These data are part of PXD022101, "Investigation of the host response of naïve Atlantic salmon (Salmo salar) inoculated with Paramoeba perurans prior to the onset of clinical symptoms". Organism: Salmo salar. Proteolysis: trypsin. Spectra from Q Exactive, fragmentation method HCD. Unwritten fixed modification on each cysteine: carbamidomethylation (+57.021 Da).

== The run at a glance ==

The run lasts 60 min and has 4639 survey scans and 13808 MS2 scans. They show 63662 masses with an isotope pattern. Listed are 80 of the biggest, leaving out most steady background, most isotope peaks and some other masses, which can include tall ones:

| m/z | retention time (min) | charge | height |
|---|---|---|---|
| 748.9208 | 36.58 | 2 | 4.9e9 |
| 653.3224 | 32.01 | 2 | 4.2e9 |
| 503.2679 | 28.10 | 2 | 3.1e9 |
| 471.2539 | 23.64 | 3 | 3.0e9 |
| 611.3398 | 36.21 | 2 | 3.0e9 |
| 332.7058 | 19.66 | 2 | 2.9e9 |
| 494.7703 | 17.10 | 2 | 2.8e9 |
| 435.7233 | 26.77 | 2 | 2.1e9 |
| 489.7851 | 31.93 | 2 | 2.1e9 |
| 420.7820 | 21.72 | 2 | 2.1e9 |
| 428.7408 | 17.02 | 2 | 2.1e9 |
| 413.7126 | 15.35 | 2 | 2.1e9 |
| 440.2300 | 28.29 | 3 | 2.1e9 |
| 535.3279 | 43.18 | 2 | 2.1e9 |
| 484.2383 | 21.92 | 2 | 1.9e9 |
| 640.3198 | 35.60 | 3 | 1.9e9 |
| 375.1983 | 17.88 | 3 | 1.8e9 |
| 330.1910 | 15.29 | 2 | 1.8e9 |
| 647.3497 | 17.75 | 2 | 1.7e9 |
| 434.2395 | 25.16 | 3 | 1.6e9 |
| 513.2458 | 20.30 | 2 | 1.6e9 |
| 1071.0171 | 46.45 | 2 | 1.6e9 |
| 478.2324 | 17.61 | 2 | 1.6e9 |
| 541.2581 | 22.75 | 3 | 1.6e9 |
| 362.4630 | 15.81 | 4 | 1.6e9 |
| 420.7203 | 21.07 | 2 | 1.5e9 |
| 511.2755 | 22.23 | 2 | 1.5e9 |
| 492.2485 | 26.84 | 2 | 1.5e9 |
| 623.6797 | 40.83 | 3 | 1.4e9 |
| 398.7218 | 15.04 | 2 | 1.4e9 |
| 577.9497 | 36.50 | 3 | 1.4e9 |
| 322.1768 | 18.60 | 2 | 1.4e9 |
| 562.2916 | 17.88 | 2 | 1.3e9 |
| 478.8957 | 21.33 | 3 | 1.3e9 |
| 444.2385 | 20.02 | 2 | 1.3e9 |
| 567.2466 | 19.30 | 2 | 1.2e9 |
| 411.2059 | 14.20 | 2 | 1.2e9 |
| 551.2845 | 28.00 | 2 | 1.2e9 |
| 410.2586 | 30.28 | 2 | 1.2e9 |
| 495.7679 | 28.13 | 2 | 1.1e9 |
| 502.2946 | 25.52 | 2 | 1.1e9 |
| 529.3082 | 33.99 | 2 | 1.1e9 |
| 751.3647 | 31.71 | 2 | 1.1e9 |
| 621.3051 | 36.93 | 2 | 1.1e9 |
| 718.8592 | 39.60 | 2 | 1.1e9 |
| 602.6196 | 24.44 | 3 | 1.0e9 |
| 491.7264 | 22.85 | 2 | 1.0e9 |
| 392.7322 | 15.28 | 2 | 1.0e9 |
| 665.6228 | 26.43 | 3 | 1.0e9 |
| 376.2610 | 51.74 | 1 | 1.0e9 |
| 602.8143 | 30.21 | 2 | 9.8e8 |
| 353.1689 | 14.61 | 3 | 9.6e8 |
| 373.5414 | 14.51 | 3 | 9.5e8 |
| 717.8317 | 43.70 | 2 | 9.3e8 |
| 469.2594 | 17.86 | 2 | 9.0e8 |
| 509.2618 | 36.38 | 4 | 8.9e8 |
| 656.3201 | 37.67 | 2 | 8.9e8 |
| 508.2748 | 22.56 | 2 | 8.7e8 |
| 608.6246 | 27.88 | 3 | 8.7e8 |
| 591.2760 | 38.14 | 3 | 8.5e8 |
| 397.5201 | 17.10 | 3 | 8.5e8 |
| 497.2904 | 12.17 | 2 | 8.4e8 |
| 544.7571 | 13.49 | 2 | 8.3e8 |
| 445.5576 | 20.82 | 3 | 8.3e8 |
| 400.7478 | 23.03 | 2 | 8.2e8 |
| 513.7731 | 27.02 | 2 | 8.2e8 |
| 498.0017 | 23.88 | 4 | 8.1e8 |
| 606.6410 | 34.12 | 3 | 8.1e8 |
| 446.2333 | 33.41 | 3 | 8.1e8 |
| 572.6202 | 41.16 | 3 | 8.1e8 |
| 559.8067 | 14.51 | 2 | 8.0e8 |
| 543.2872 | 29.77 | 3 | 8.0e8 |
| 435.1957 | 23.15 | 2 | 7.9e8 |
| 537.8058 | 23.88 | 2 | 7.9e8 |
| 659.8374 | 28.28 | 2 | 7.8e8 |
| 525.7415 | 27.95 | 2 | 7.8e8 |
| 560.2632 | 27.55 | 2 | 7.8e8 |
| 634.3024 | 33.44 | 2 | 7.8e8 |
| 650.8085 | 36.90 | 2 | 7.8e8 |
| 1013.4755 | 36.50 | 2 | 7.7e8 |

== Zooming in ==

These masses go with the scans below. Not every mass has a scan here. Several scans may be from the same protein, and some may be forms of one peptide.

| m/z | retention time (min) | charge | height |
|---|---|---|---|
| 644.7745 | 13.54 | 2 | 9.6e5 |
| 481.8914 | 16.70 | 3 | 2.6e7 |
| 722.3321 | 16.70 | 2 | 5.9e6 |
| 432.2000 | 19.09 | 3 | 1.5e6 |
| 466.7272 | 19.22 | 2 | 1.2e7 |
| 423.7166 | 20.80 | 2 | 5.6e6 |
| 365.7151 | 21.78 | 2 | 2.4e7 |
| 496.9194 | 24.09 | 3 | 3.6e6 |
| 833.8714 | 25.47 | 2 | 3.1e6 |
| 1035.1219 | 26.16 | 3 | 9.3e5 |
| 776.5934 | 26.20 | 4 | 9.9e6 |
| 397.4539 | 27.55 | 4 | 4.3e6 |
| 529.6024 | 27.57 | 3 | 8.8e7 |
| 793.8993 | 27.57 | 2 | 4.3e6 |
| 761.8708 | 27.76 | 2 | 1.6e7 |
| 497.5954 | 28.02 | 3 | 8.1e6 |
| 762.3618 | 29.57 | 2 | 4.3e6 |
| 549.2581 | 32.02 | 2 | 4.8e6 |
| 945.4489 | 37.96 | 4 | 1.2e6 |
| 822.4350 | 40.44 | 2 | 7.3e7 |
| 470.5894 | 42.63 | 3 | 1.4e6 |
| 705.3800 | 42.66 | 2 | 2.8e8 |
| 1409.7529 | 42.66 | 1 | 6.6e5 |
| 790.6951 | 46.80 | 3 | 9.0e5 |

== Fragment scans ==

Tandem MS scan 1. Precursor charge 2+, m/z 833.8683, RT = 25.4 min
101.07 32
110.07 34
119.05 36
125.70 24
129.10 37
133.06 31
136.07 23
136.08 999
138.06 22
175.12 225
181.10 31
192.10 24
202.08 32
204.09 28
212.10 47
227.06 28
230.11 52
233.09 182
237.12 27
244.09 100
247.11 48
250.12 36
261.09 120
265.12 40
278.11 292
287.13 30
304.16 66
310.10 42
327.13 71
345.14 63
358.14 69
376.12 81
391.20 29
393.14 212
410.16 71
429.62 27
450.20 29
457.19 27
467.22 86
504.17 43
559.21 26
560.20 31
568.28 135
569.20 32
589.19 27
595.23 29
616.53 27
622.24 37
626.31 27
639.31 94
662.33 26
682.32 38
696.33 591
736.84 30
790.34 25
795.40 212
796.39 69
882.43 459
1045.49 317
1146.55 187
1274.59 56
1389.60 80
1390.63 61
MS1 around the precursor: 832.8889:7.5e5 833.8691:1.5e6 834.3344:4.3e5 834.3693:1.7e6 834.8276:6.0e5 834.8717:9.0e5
Peak assignments: 101.07 Q immonium, 136.08 Y immonium, 175.12 y1, 212.10 QT-18 internal, 230.11 QT internal, 237.12 TY-28 internal, 244.09 DQ internal, 247.11 TY-18 internal, 250.12 a2, 261.09 b2-17, 265.12 TY internal, 278.11 b2, 287.13 y2-17, 304.16 y2, 327.13 DQT-18 internal, 345.14 DQT internal, 358.14 NDQ internal, 376.12 b3-17, 393.14 b3, 450.20 y3-17, 467.22 y3, 504.17 b4-17, 568.28 y4, 622.24 b5, 639.31 y5, 696.33 y6, 795.40 y7, 882.43 y8, 1045.49 y9, 1146.55 y10, 1274.59 y11
ID: YNDQTYSVGATYER (prob. 99%)

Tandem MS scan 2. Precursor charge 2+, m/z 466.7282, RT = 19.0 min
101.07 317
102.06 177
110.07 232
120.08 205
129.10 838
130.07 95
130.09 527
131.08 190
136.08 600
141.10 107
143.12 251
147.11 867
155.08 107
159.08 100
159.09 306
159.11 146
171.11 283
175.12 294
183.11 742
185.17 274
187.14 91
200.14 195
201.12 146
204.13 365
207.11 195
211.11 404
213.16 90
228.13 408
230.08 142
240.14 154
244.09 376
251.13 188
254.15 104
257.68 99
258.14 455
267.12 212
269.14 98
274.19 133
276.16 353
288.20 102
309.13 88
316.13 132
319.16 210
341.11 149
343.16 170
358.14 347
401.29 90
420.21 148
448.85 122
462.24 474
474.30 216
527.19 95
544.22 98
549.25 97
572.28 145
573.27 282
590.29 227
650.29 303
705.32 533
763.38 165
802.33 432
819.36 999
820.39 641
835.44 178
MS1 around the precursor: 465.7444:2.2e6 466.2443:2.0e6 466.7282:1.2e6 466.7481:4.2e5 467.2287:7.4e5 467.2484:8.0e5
Peak assignments: 101.07 Q immonium, 102.06 E immonium, 129.10 y1-18, 130.09 y1-17, 147.11 y1, 159.09 W immonium, 200.14 a2, 211.11 b2-17, 228.13 b2, 258.14 y2-18, 276.16 y2, 343.16 b3, 358.14 NDQ internal, 462.24 y3, 544.22 NDQW internal, 572.28 y4-18, 573.27 y4-17, 590.29 y4, 705.32 y5, 802.33 y6-17, 819.36 y6
ID: LNDQWEK (prob. 99%)

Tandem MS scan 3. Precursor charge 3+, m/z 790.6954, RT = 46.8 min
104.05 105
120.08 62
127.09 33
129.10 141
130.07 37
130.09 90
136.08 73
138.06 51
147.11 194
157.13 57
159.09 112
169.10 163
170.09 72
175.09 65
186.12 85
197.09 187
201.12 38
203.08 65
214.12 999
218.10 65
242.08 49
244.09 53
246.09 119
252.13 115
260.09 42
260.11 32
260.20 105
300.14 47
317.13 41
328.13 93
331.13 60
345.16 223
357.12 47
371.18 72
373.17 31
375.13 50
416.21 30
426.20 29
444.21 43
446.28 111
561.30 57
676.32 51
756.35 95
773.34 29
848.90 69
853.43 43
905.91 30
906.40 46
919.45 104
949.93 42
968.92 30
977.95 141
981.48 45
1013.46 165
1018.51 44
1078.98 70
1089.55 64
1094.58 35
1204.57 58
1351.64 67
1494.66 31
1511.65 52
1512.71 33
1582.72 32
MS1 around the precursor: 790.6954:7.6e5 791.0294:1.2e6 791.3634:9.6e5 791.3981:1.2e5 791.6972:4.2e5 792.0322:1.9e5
Peak assignments: 104.05 M immonium, 120.08 F immonium, 129.10 y1-18, 130.09 y1-17, 147.11 y1, 159.09 W immonium, 175.09 MA-28 internal, 186.12 a2, 197.09 b2-17, 203.08 MA internal, 214.12 b2, 218.10 NM-28 internal, 242.08 GSD-18 internal, 246.09 NM internal, 260.09 GSD internal, 260.20 y2, 317.13 NMA internal, 328.13 b3-17, 331.13 AGSD internal, 345.16 b3, 373.17 GSDL internal, 446.28 y3, 561.30 y4, 676.32 y5, 756.35 y12(2+), 773.34 y6-18, 905.91 y15(2+), 906.40 y15(2+)+i, 919.45 y7, 968.92 y17-18(2+), 977.95 y17(2+), 1013.46 y18(2+), 1018.51 y8, 1078.98 y19(2+), 1089.55 y9, 1204.57 y10, 1351.64 y11, 1494.66 y12-17, 1582.72 y13
ID: VNMAGSDLACFDAVKDDDWLK (prob. 99%)

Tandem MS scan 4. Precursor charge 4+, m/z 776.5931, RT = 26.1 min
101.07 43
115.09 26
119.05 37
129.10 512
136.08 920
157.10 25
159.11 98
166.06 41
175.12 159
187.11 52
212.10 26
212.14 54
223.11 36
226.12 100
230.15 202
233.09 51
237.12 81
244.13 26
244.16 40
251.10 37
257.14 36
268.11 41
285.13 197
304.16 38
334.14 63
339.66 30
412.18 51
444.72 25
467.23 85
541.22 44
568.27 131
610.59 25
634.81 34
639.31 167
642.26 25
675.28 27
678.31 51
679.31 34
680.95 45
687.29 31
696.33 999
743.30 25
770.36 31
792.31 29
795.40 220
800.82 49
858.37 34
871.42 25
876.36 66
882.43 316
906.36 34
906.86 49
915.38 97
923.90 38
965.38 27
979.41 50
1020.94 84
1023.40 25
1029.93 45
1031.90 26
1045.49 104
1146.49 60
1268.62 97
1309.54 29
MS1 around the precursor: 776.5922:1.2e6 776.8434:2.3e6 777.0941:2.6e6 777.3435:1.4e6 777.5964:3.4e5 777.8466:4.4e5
Against scan 1, the neutral mass is about 1436.62 Da heavier. Recurring here: that scan's y2, y3, y4, y5, y6, y7, y8 and y9.
Peak assignments: 101.07 Q immonium, 129.10 VG-28 internal, 136.08 Y immonium, 157.10 VG internal, 159.11 SV-28 internal, 175.12 y1, 187.11 SV internal, 212.14 b2-18, 223.11 YS-28 internal, 226.12 PQ internal, 230.15 b2, 233.09 YS-18 internal, 244.13 DK internal, 251.10 YS internal, 304.16 y2, 339.66 y6-18(2+), 412.18 PQGE internal, 467.23 y3, 541.22 PQGEE internal, 568.27 y4, 610.59 b15(3+), 639.31 y5, 678.31 y6-18, 679.31 y6-17, 696.33 y6, 770.36 b7, 795.40 y7, 871.42 b8, 882.43 y8, 915.38 b15(2+), 979.41 b16(2+), 1020.94 b17-18(2+), 1029.93 b17(2+), 1045.49 y9, 1309.54 b11
ID: TKPQGEETCYDKYNDQTYSVGATYER (prob. 98%)

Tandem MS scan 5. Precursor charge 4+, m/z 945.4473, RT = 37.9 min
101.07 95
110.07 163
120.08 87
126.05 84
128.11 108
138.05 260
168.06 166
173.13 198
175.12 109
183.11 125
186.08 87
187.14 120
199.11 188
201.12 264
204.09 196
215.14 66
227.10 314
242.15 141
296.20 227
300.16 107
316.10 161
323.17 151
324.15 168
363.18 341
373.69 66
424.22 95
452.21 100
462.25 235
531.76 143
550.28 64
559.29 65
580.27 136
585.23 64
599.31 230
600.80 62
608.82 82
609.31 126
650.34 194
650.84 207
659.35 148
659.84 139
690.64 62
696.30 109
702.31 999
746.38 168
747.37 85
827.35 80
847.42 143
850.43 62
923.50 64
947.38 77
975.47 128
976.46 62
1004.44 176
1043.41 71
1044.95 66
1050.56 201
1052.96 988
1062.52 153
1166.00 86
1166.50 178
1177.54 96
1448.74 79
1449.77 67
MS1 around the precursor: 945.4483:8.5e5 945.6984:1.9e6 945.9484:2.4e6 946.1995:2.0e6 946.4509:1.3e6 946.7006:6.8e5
Peak assignments: 101.07 Q immonium, 110.07 H immonium, 120.08 F immonium, 173.13 a2, 175.12 y1, 183.11 b2-18, 187.14 TI-28 internal, 199.11 PE-28 internal, 201.12 b2, 215.14 TI internal, 227.10 PE internal, 242.15 IQ internal, 296.20 b3-18, 300.16 y5(2+), 323.17 PPQ internal, 324.15 PEP internal, 363.18 y3, 373.69 y6(2+), 424.22 y7(2+), 452.21 EPPQ internal, 462.25 y4, 531.76 y10(2+), 580.27 y11-18(2+), 599.31 y5, 608.82 b11-18(2+), 609.31 b11-17(2+), 659.35 b12-18(2+), 659.84 b12-17(2+), 702.31 y20(3+), 746.38 y6, 827.35 y16(2+), 847.42 y7, 947.38 y18-17(2+), 975.47 y9, 1004.44 y19(2+), 1050.56 b9, 1052.96 y20(2+), 1062.52 y10, 1166.00 y22(2+), 1166.50 y22(2+)+i, 1177.54 y11
ID: VTIQTELHQPSTLPEPPQEGACSTDSGATFHVGMR (prob. 90%)

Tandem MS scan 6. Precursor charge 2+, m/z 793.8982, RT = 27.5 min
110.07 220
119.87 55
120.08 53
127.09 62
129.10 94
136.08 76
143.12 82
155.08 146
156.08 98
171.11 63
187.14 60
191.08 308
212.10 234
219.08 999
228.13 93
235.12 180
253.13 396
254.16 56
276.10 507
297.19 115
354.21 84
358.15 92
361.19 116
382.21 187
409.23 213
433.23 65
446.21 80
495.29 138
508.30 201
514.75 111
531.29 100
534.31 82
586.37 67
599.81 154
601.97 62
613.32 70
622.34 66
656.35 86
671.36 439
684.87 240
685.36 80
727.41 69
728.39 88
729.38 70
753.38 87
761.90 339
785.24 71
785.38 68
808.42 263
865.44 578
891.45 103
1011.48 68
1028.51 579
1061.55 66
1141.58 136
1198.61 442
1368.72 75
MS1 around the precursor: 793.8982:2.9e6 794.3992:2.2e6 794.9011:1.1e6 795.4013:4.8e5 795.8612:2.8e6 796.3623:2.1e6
Peak assignments: 110.07 H immonium, 136.08 Y immonium, 143.12 GL-28 internal, 155.08 b2-64, 156.08 y1, 171.11 GL internal, 191.08 a2, 212.10 b3-64, 219.08 b2, 228.13 GLG internal, 235.12 y2-18, 253.13 y2, 254.16 RP internal, 276.10 b3, 358.15 YGH internal, 382.21 b5-64, 409.23 y3, 433.23 y7(2+), 446.21 b5, 495.29 b6-64, 508.30 y4, 514.75 y8(2+), 599.81 y10(2+), 656.35 y11(2+), 671.36 y5, 684.87 y12(2+), 761.90 parent-64(2+), 808.42 y6, 865.44 y7, 1011.48 y8-17, 1028.51 y8, 1141.58 y9, 1198.61 y10, 1368.72 y12
ID: M[+15.9949]AGLGLYGHYVRPH (prob. 99%)

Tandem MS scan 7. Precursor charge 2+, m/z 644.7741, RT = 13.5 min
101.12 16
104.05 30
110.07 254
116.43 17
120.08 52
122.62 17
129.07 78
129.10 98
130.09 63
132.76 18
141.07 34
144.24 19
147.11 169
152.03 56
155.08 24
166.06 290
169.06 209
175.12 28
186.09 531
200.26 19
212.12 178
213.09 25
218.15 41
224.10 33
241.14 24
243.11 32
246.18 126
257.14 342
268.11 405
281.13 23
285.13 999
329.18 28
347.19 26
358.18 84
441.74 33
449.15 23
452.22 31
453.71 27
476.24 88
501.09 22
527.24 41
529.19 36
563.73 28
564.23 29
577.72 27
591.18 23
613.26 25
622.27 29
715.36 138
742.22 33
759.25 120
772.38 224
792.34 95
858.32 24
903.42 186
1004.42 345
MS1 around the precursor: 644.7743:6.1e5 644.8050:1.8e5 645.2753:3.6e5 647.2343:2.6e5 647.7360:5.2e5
Peak assignments: 110.07 H immonium, 120.08 F immonium, 129.10 y1-18, 130.09 y1-17, 147.11 y1, 213.09 PD internal, 246.18 y2, 257.14 a2, 285.13 b2, 476.24 y4, 529.19 PDSND internal, 792.34 y7, 1004.42 y9
ID: FHPDSNDDDVK (prob. 99%)

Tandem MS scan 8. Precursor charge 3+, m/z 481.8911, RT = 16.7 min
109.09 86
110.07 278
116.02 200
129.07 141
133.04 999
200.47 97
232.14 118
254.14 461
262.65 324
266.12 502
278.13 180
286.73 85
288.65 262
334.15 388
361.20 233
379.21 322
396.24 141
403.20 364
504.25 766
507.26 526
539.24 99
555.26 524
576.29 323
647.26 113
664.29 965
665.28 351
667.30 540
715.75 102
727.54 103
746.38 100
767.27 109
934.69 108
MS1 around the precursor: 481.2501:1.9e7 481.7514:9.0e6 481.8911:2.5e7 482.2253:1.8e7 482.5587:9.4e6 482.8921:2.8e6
Peak assignments: 110.07 H immonium, 133.04 C(cam) immonium, 232.14 y2, 254.14 b4(2+), 266.12 b2, 334.15 b5(2+), 361.20 b3-18, 379.21 b3, 403.20 y4, 504.25 y5, 507.26 b4, 647.26 y6-17, 664.29 y6, 667.30 b5
ID: HQLQCLCTGNGR (prob. 99%)

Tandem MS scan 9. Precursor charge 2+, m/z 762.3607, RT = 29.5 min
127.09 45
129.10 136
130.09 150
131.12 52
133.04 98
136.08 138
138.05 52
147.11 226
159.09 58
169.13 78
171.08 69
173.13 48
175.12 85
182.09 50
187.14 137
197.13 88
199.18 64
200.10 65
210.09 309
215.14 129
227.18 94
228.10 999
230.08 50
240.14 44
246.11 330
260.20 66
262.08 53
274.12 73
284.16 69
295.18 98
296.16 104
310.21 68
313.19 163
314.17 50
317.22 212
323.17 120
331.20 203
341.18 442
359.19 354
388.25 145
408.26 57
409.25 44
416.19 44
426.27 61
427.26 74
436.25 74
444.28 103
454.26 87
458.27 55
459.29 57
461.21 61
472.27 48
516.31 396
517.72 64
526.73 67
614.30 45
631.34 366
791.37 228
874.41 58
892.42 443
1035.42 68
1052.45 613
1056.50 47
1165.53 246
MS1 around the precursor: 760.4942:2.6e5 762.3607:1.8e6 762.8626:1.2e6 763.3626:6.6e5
Peak assignments: 129.10 y1-18, 130.09 y1-17, 133.04 C(cam) immonium, 147.11 y1, 187.14 TL-28 internal, 197.13 TL-18 internal, 199.18 LL-28 internal, 200.10 GAA internal, 215.14 TL internal, 227.18 LL internal, 228.10 b3-18, 246.11 b3, 260.20 y2, 262.08 CT internal, 274.12 LC internal, 313.19 AAGI internal, 317.22 y3, 331.20 a4, 341.18 b4-18, 359.19 b4, 388.25 y4, 444.28 a5, 454.26 b5-18, 459.29 y5, 472.27 b5, 516.31 y6, 517.72 y10-18(2+), 526.73 y10(2+), 614.30 b6-18, 631.34 y7, 791.37 y8, 874.41 y9-18, 892.42 y9, 1035.42 y10-17, 1052.45 y10, 1165.53 y11
ID: GSTLLCTCN[+0.9840]GAAGIK (prob. 99%)

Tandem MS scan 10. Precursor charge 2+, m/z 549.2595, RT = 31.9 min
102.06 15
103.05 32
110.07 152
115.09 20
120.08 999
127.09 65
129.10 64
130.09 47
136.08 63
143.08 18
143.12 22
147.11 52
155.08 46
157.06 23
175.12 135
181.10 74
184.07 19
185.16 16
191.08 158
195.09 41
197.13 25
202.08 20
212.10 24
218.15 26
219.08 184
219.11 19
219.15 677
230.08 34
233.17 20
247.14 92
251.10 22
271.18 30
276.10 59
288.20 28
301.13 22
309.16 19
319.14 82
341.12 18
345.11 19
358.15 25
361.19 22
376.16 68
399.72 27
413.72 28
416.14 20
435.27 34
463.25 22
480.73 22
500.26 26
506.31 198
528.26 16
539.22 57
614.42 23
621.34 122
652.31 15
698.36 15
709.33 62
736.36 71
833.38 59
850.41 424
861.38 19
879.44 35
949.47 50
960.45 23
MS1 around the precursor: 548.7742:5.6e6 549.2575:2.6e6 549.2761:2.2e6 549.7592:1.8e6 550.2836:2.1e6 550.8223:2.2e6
Relative to scan 6, this peptide measures about 489.28 Da lighter. Shared peaks include that scan's b2 and b3. Moved by the same mass: that scan's y6 to 319.14 (y2 here), y7 to 376.16 (y3 here), y8 to 539.22 (y4 here), y9 to 652.31 (y5 here), y10 to 709.33 (y6 here).
Peak assignments: 110.07 H immonium, 136.08 Y immonium, 155.08 b2-64, 191.08 a2, 212.10 b3-64, 219.08 b2, 276.10 b3, 301.13 y2-18, 319.14 y2, 358.15 y3-18, 376.16 y3, 539.22 y4, 652.31 y5, 709.33 y6, 879.44 y8
ID: M[+15.9949]AGLGLYGHY (prob. 95%)

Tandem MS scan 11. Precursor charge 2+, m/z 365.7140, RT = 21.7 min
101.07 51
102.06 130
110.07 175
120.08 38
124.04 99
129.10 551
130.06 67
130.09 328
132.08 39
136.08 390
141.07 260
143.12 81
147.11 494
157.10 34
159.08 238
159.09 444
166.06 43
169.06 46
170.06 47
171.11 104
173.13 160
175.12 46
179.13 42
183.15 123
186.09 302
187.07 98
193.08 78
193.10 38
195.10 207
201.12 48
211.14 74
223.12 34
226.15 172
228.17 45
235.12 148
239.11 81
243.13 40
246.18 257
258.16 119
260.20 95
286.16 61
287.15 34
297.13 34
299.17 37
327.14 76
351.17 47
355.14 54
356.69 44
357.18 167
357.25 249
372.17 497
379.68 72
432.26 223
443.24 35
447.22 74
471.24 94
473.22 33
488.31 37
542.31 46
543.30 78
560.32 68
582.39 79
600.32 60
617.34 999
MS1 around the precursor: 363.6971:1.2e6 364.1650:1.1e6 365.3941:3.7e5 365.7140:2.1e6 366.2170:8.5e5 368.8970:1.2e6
Peak assignments: none
ID: not identified

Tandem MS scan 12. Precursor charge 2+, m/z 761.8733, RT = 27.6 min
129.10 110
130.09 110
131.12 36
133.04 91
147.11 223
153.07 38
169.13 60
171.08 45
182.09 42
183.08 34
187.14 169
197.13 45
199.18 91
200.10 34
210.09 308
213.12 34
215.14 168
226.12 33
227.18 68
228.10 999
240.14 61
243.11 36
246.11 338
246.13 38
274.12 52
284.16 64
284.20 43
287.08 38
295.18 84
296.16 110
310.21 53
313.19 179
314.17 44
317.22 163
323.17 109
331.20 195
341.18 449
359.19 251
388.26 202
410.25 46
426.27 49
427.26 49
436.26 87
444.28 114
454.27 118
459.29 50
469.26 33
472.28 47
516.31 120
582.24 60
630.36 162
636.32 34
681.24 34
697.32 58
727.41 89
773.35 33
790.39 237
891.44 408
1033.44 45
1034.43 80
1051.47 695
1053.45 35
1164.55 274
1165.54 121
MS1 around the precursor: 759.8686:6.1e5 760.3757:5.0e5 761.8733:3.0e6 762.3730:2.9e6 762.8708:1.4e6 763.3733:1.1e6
Compared with scan 9, this peptide measures about 0.97 Da lighter. The peaks in common include scan 9's b3, b4, b5, y1, y3, y4, y5 and y6. Shifted by that mass: that scan's y7 to 630.36, y8 to 790.39, y9 to 891.44, y10 to 1051.47, y11 to 1164.55.
Peak assignments: 129.10 y1-18, 130.09 y1-17, 133.04 C(cam) immonium, 147.11 y1, 187.14 TL-28 internal, 197.13 TL-18 internal, 199.18 LL-28 internal, 200.10 GAA internal, 215.14 TL internal, 227.18 LL internal, 228.10 b3-18, 243.11 NGA internal, 246.11 b3, 274.12 LC internal, 313.19 AAGI internal, 317.22 y3, 331.20 a4, 341.18 b4-18, 359.19 b4, 388.26 y4, 444.28 a5, 454.27 b5-18, 459.29 y5, 472.28 b5, 516.31 y6, 630.36 y7, 790.39 y8, 891.44 y9, 1034.43 y10-17, 1051.47 y10, 1164.55 y11
ID: GSTLLCTCNGAAGIK (prob. 99%)

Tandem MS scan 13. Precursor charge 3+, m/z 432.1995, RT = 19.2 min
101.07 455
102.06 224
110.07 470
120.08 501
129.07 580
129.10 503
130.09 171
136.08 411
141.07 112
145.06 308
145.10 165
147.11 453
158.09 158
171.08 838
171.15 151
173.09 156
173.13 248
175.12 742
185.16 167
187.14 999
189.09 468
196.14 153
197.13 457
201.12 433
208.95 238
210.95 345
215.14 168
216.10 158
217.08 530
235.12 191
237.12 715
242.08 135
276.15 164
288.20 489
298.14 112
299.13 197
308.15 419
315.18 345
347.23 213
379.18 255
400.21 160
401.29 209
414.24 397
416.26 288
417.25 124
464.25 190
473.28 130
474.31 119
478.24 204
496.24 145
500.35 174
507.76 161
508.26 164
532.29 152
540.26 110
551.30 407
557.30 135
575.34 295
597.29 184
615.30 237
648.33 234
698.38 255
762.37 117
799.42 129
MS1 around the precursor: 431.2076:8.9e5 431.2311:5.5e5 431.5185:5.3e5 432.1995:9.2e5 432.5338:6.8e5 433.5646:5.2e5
Peak assignments: 110.07 H immonium, 120.08 F immonium, 158.09 y1-17, 175.12 y1, 189.09 a2, 216.10 SGA internal, 217.08 b2, 276.15 y5-64(2+), 308.15 y5(2+), 315.18 y3-64, 379.18 y3, 414.24 y4-64, 478.24 y4, 496.24 y9(2+), 551.30 y5-64, 615.30 y5, 698.38 y6-64, 762.37 y6, 799.42 y7-64
ID: TDSGATFHVGM[+15.9949]R (prob. 99%)

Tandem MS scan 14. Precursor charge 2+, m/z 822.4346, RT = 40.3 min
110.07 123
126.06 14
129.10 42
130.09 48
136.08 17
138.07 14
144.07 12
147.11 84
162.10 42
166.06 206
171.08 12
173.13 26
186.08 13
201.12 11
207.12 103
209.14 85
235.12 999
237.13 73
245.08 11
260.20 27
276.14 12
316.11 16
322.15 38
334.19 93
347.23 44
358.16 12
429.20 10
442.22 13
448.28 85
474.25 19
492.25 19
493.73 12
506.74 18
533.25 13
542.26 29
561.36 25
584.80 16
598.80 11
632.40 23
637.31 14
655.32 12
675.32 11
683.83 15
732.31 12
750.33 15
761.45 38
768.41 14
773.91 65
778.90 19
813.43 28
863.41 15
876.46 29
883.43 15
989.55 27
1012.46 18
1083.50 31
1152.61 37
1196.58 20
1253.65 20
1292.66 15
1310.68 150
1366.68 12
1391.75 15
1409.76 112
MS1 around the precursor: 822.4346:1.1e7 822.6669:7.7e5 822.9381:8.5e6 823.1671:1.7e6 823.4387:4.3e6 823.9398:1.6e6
Peak assignments: 110.07 H immonium, 129.10 y1-18, 130.09 y1-17, 136.08 Y immonium, 147.11 y1, 173.13 SI-28 internal, 201.12 SI internal, 207.12 a2, 209.14 HV-28 internal, 235.12 b2, 237.13 HV internal, 245.08 DE internal, 260.20 y2, 316.11 DEA internal, 334.19 b3, 347.23 y3, 358.16 LDE internal, 429.20 LDEA internal, 442.22 b8(2+), 448.28 y4, 474.25 b5-18, 492.25 b5, 506.74 b9(2+), 533.25 b10-18(2+), 542.26 b10(2+), 561.36 y5, 598.80 b11(2+), 632.40 y6, 637.31 b6-18, 655.32 b6, 683.83 b13-18(2+), 761.45 y7, 768.41 b7, 773.91 y14(2+), 813.43 parent-18(2+), 876.46 y8, 883.43 b8, 989.55 y9, 1012.46 b9, 1083.50 b10, 1152.61 y10, 1196.58 b11, 1253.65 y11, 1292.66 y12-18, 1310.68 y12, 1366.68 b13-18, 1391.75 y13-18, 1409.76 y13
ID: PHVGTYLDEAITSIK (prob. 99%)

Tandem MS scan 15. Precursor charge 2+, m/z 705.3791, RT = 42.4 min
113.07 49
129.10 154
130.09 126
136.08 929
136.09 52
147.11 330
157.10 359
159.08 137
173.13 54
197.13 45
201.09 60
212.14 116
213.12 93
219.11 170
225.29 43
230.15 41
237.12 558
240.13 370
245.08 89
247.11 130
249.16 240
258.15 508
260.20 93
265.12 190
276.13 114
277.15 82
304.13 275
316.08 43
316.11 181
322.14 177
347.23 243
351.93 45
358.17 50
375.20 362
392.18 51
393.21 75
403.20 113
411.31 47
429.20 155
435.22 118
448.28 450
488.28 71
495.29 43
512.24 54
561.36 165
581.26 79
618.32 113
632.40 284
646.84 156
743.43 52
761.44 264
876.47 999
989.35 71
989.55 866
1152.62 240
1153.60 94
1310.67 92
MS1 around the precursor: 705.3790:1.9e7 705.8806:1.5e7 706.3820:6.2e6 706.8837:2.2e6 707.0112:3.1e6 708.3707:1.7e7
Against scan 14, the neutral mass is about 234.11 Da lighter. Recurring here: scan 14's y4, y5, y6, y7, y8, y9, y10 and y12. Shifted by that mass: that scan's b5 to 258.15 (b3 here).
Peak assignments: 129.10 a2, 130.09 y1-17, 136.08 Y immonium, 147.11 y1, 157.10 b2, 159.08 GT internal, 201.09 EA internal, 230.15 a3, 237.12 TY-28 internal, 240.13 b3-18, 245.08 DE internal, 247.11 TY-18 internal, 249.16 YL-28 internal, 258.15 b3, 260.20 y2, 265.12 TY internal, 277.15 YL internal, 304.13 GTY-18 internal, 316.11 DEA internal, 322.14 GTY internal, 347.23 y3, 392.18 YLD internal, 403.20 b4-18, 429.20 LDEA internal, 435.22 GTYL internal, 448.28 y4, 561.36 y5, 618.32 y11-18(2+), 632.40 y6, 646.84 y12-18(2+), 743.43 y7-18, 761.44 y7, 876.47 y8, 989.55 y9, 1152.62 y10, 1310.67 y12
ID: VGTYLDEAITSIK (prob. 99%)

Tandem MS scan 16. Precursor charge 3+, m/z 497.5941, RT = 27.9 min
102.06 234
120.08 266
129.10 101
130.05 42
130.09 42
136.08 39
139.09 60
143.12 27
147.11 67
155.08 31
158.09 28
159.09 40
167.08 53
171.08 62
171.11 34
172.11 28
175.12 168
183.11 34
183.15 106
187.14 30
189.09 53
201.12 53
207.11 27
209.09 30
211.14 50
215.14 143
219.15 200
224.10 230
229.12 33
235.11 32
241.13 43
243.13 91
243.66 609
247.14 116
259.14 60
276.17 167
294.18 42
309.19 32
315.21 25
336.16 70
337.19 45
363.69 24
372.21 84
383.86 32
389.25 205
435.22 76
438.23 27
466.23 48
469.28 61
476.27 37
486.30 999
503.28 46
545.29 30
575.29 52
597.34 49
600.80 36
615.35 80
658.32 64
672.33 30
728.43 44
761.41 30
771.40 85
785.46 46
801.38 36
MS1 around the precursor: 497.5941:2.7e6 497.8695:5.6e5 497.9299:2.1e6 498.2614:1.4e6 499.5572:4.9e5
Peak assignments: 102.06 a1, 120.08 F immonium, 129.10 y1-18, 130.09 y1-17, 147.11 y1, 183.11 y3(2+), 201.12 a2, 229.12 b2, 294.18 y2, 383.86 y10(3+), 575.29 y10(2+)
ID: EVIPTDKEDVAFK (prob. 90%)

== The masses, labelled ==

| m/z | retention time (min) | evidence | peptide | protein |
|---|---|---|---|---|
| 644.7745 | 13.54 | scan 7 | FHPDSNDDDVK | a variant or close relative of Fibronectin (A0ABM3D8R4) |
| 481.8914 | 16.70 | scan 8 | HQLQCLCTGNGR | Fibronectin (A0ABM3D8R4) |
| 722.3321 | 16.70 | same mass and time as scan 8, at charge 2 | HQLQCLCTGNGR | Fibronectin (A0ABM3D8R4) |
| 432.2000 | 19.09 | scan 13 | TDSGATFHVGM[+15.9949]R | Fibronectin (A0ABM3D8R4) |
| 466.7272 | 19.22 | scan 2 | LNDQWEK | Fibronectin (A0ABM3D8R4) |
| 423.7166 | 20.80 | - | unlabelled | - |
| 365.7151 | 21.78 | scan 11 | unlabelled | - |
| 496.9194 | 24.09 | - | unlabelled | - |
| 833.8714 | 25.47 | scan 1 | YNDQTYSVGATYER | Fibronectin (A0ABM3D8R4) |
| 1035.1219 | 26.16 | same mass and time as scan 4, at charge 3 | TKPQGEETCYDKYNDQTYSVGATYER | Fibronectin (A0ABM3D8R4) |
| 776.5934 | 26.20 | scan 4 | TKPQGEETCYDKYNDQTYSVGATYER | Fibronectin (A0ABM3D8R4) |
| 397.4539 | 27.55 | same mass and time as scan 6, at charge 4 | M[+15.9949]AGLGLYGHYVRPH | Apolipoprotein A-II (A0A1S3RYP1) |
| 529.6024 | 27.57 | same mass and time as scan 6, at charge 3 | M[+15.9949]AGLGLYGHYVRPH | Apolipoprotein A-II (A0A1S3RYP1) |
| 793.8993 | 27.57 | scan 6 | M[+15.9949]AGLGLYGHYVRPH | Apolipoprotein A-II (A0A1S3RYP1) |
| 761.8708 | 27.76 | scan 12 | GSTLLCTCNGAAGIK | Fibronectin (A0ABM3D8R4) |
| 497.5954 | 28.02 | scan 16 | EVIPTDKEDVAFK | MDHC |
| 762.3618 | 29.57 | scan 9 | GSTLLCTCN[+0.9840]GAAGIK | Fibronectin (A0ABM3D8R4) |
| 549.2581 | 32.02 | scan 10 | M[+15.9949]AGLGLYGHY | Apolipoprotein A-II (A0A1S3RYP1) |
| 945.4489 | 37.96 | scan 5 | VTIQTELHQPSTLPEPPQEGACSTDSGATFHVGMR | Fibronectin (A0ABM3D8R4) |
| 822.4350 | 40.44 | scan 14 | PHVGTYLDEAITSIK | Apolipoprotein A-II (A0A1S3RYP1) |
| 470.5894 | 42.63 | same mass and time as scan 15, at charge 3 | VGTYLDEAITSIK | Apolipoprotein A-II (A0A1S3RYP1) |
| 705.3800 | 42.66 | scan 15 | VGTYLDEAITSIK | Apolipoprotein A-II (A0A1S3RYP1) |
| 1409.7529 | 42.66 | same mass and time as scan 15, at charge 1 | VGTYLDEAITSIK | Apolipoprotein A-II (A0A1S3RYP1) |
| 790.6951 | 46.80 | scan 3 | VNMAGSDLACFDAVKDDDWLK | MDHC |

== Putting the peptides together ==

- Scans 1, 2, 4, 5, 7, 8, 9, 12 and 13: 8 peptides of Fibronectin (LOC100380696, A0ABM3D8R4) or of its close relatives.
- Scans 3 and 16: 2 peptides of Malate dehydrogenase (MDHC, B5X2Q1). These scans cover residues 68-80 and 201-221 of its 334 residues.
- Scans 6, 10, 14 and 15: 4 peptides of Apolipoprotein A-II (LOC106605687, A0A1S3RYP1). These scans cover residues 148-174 of its 185 residues.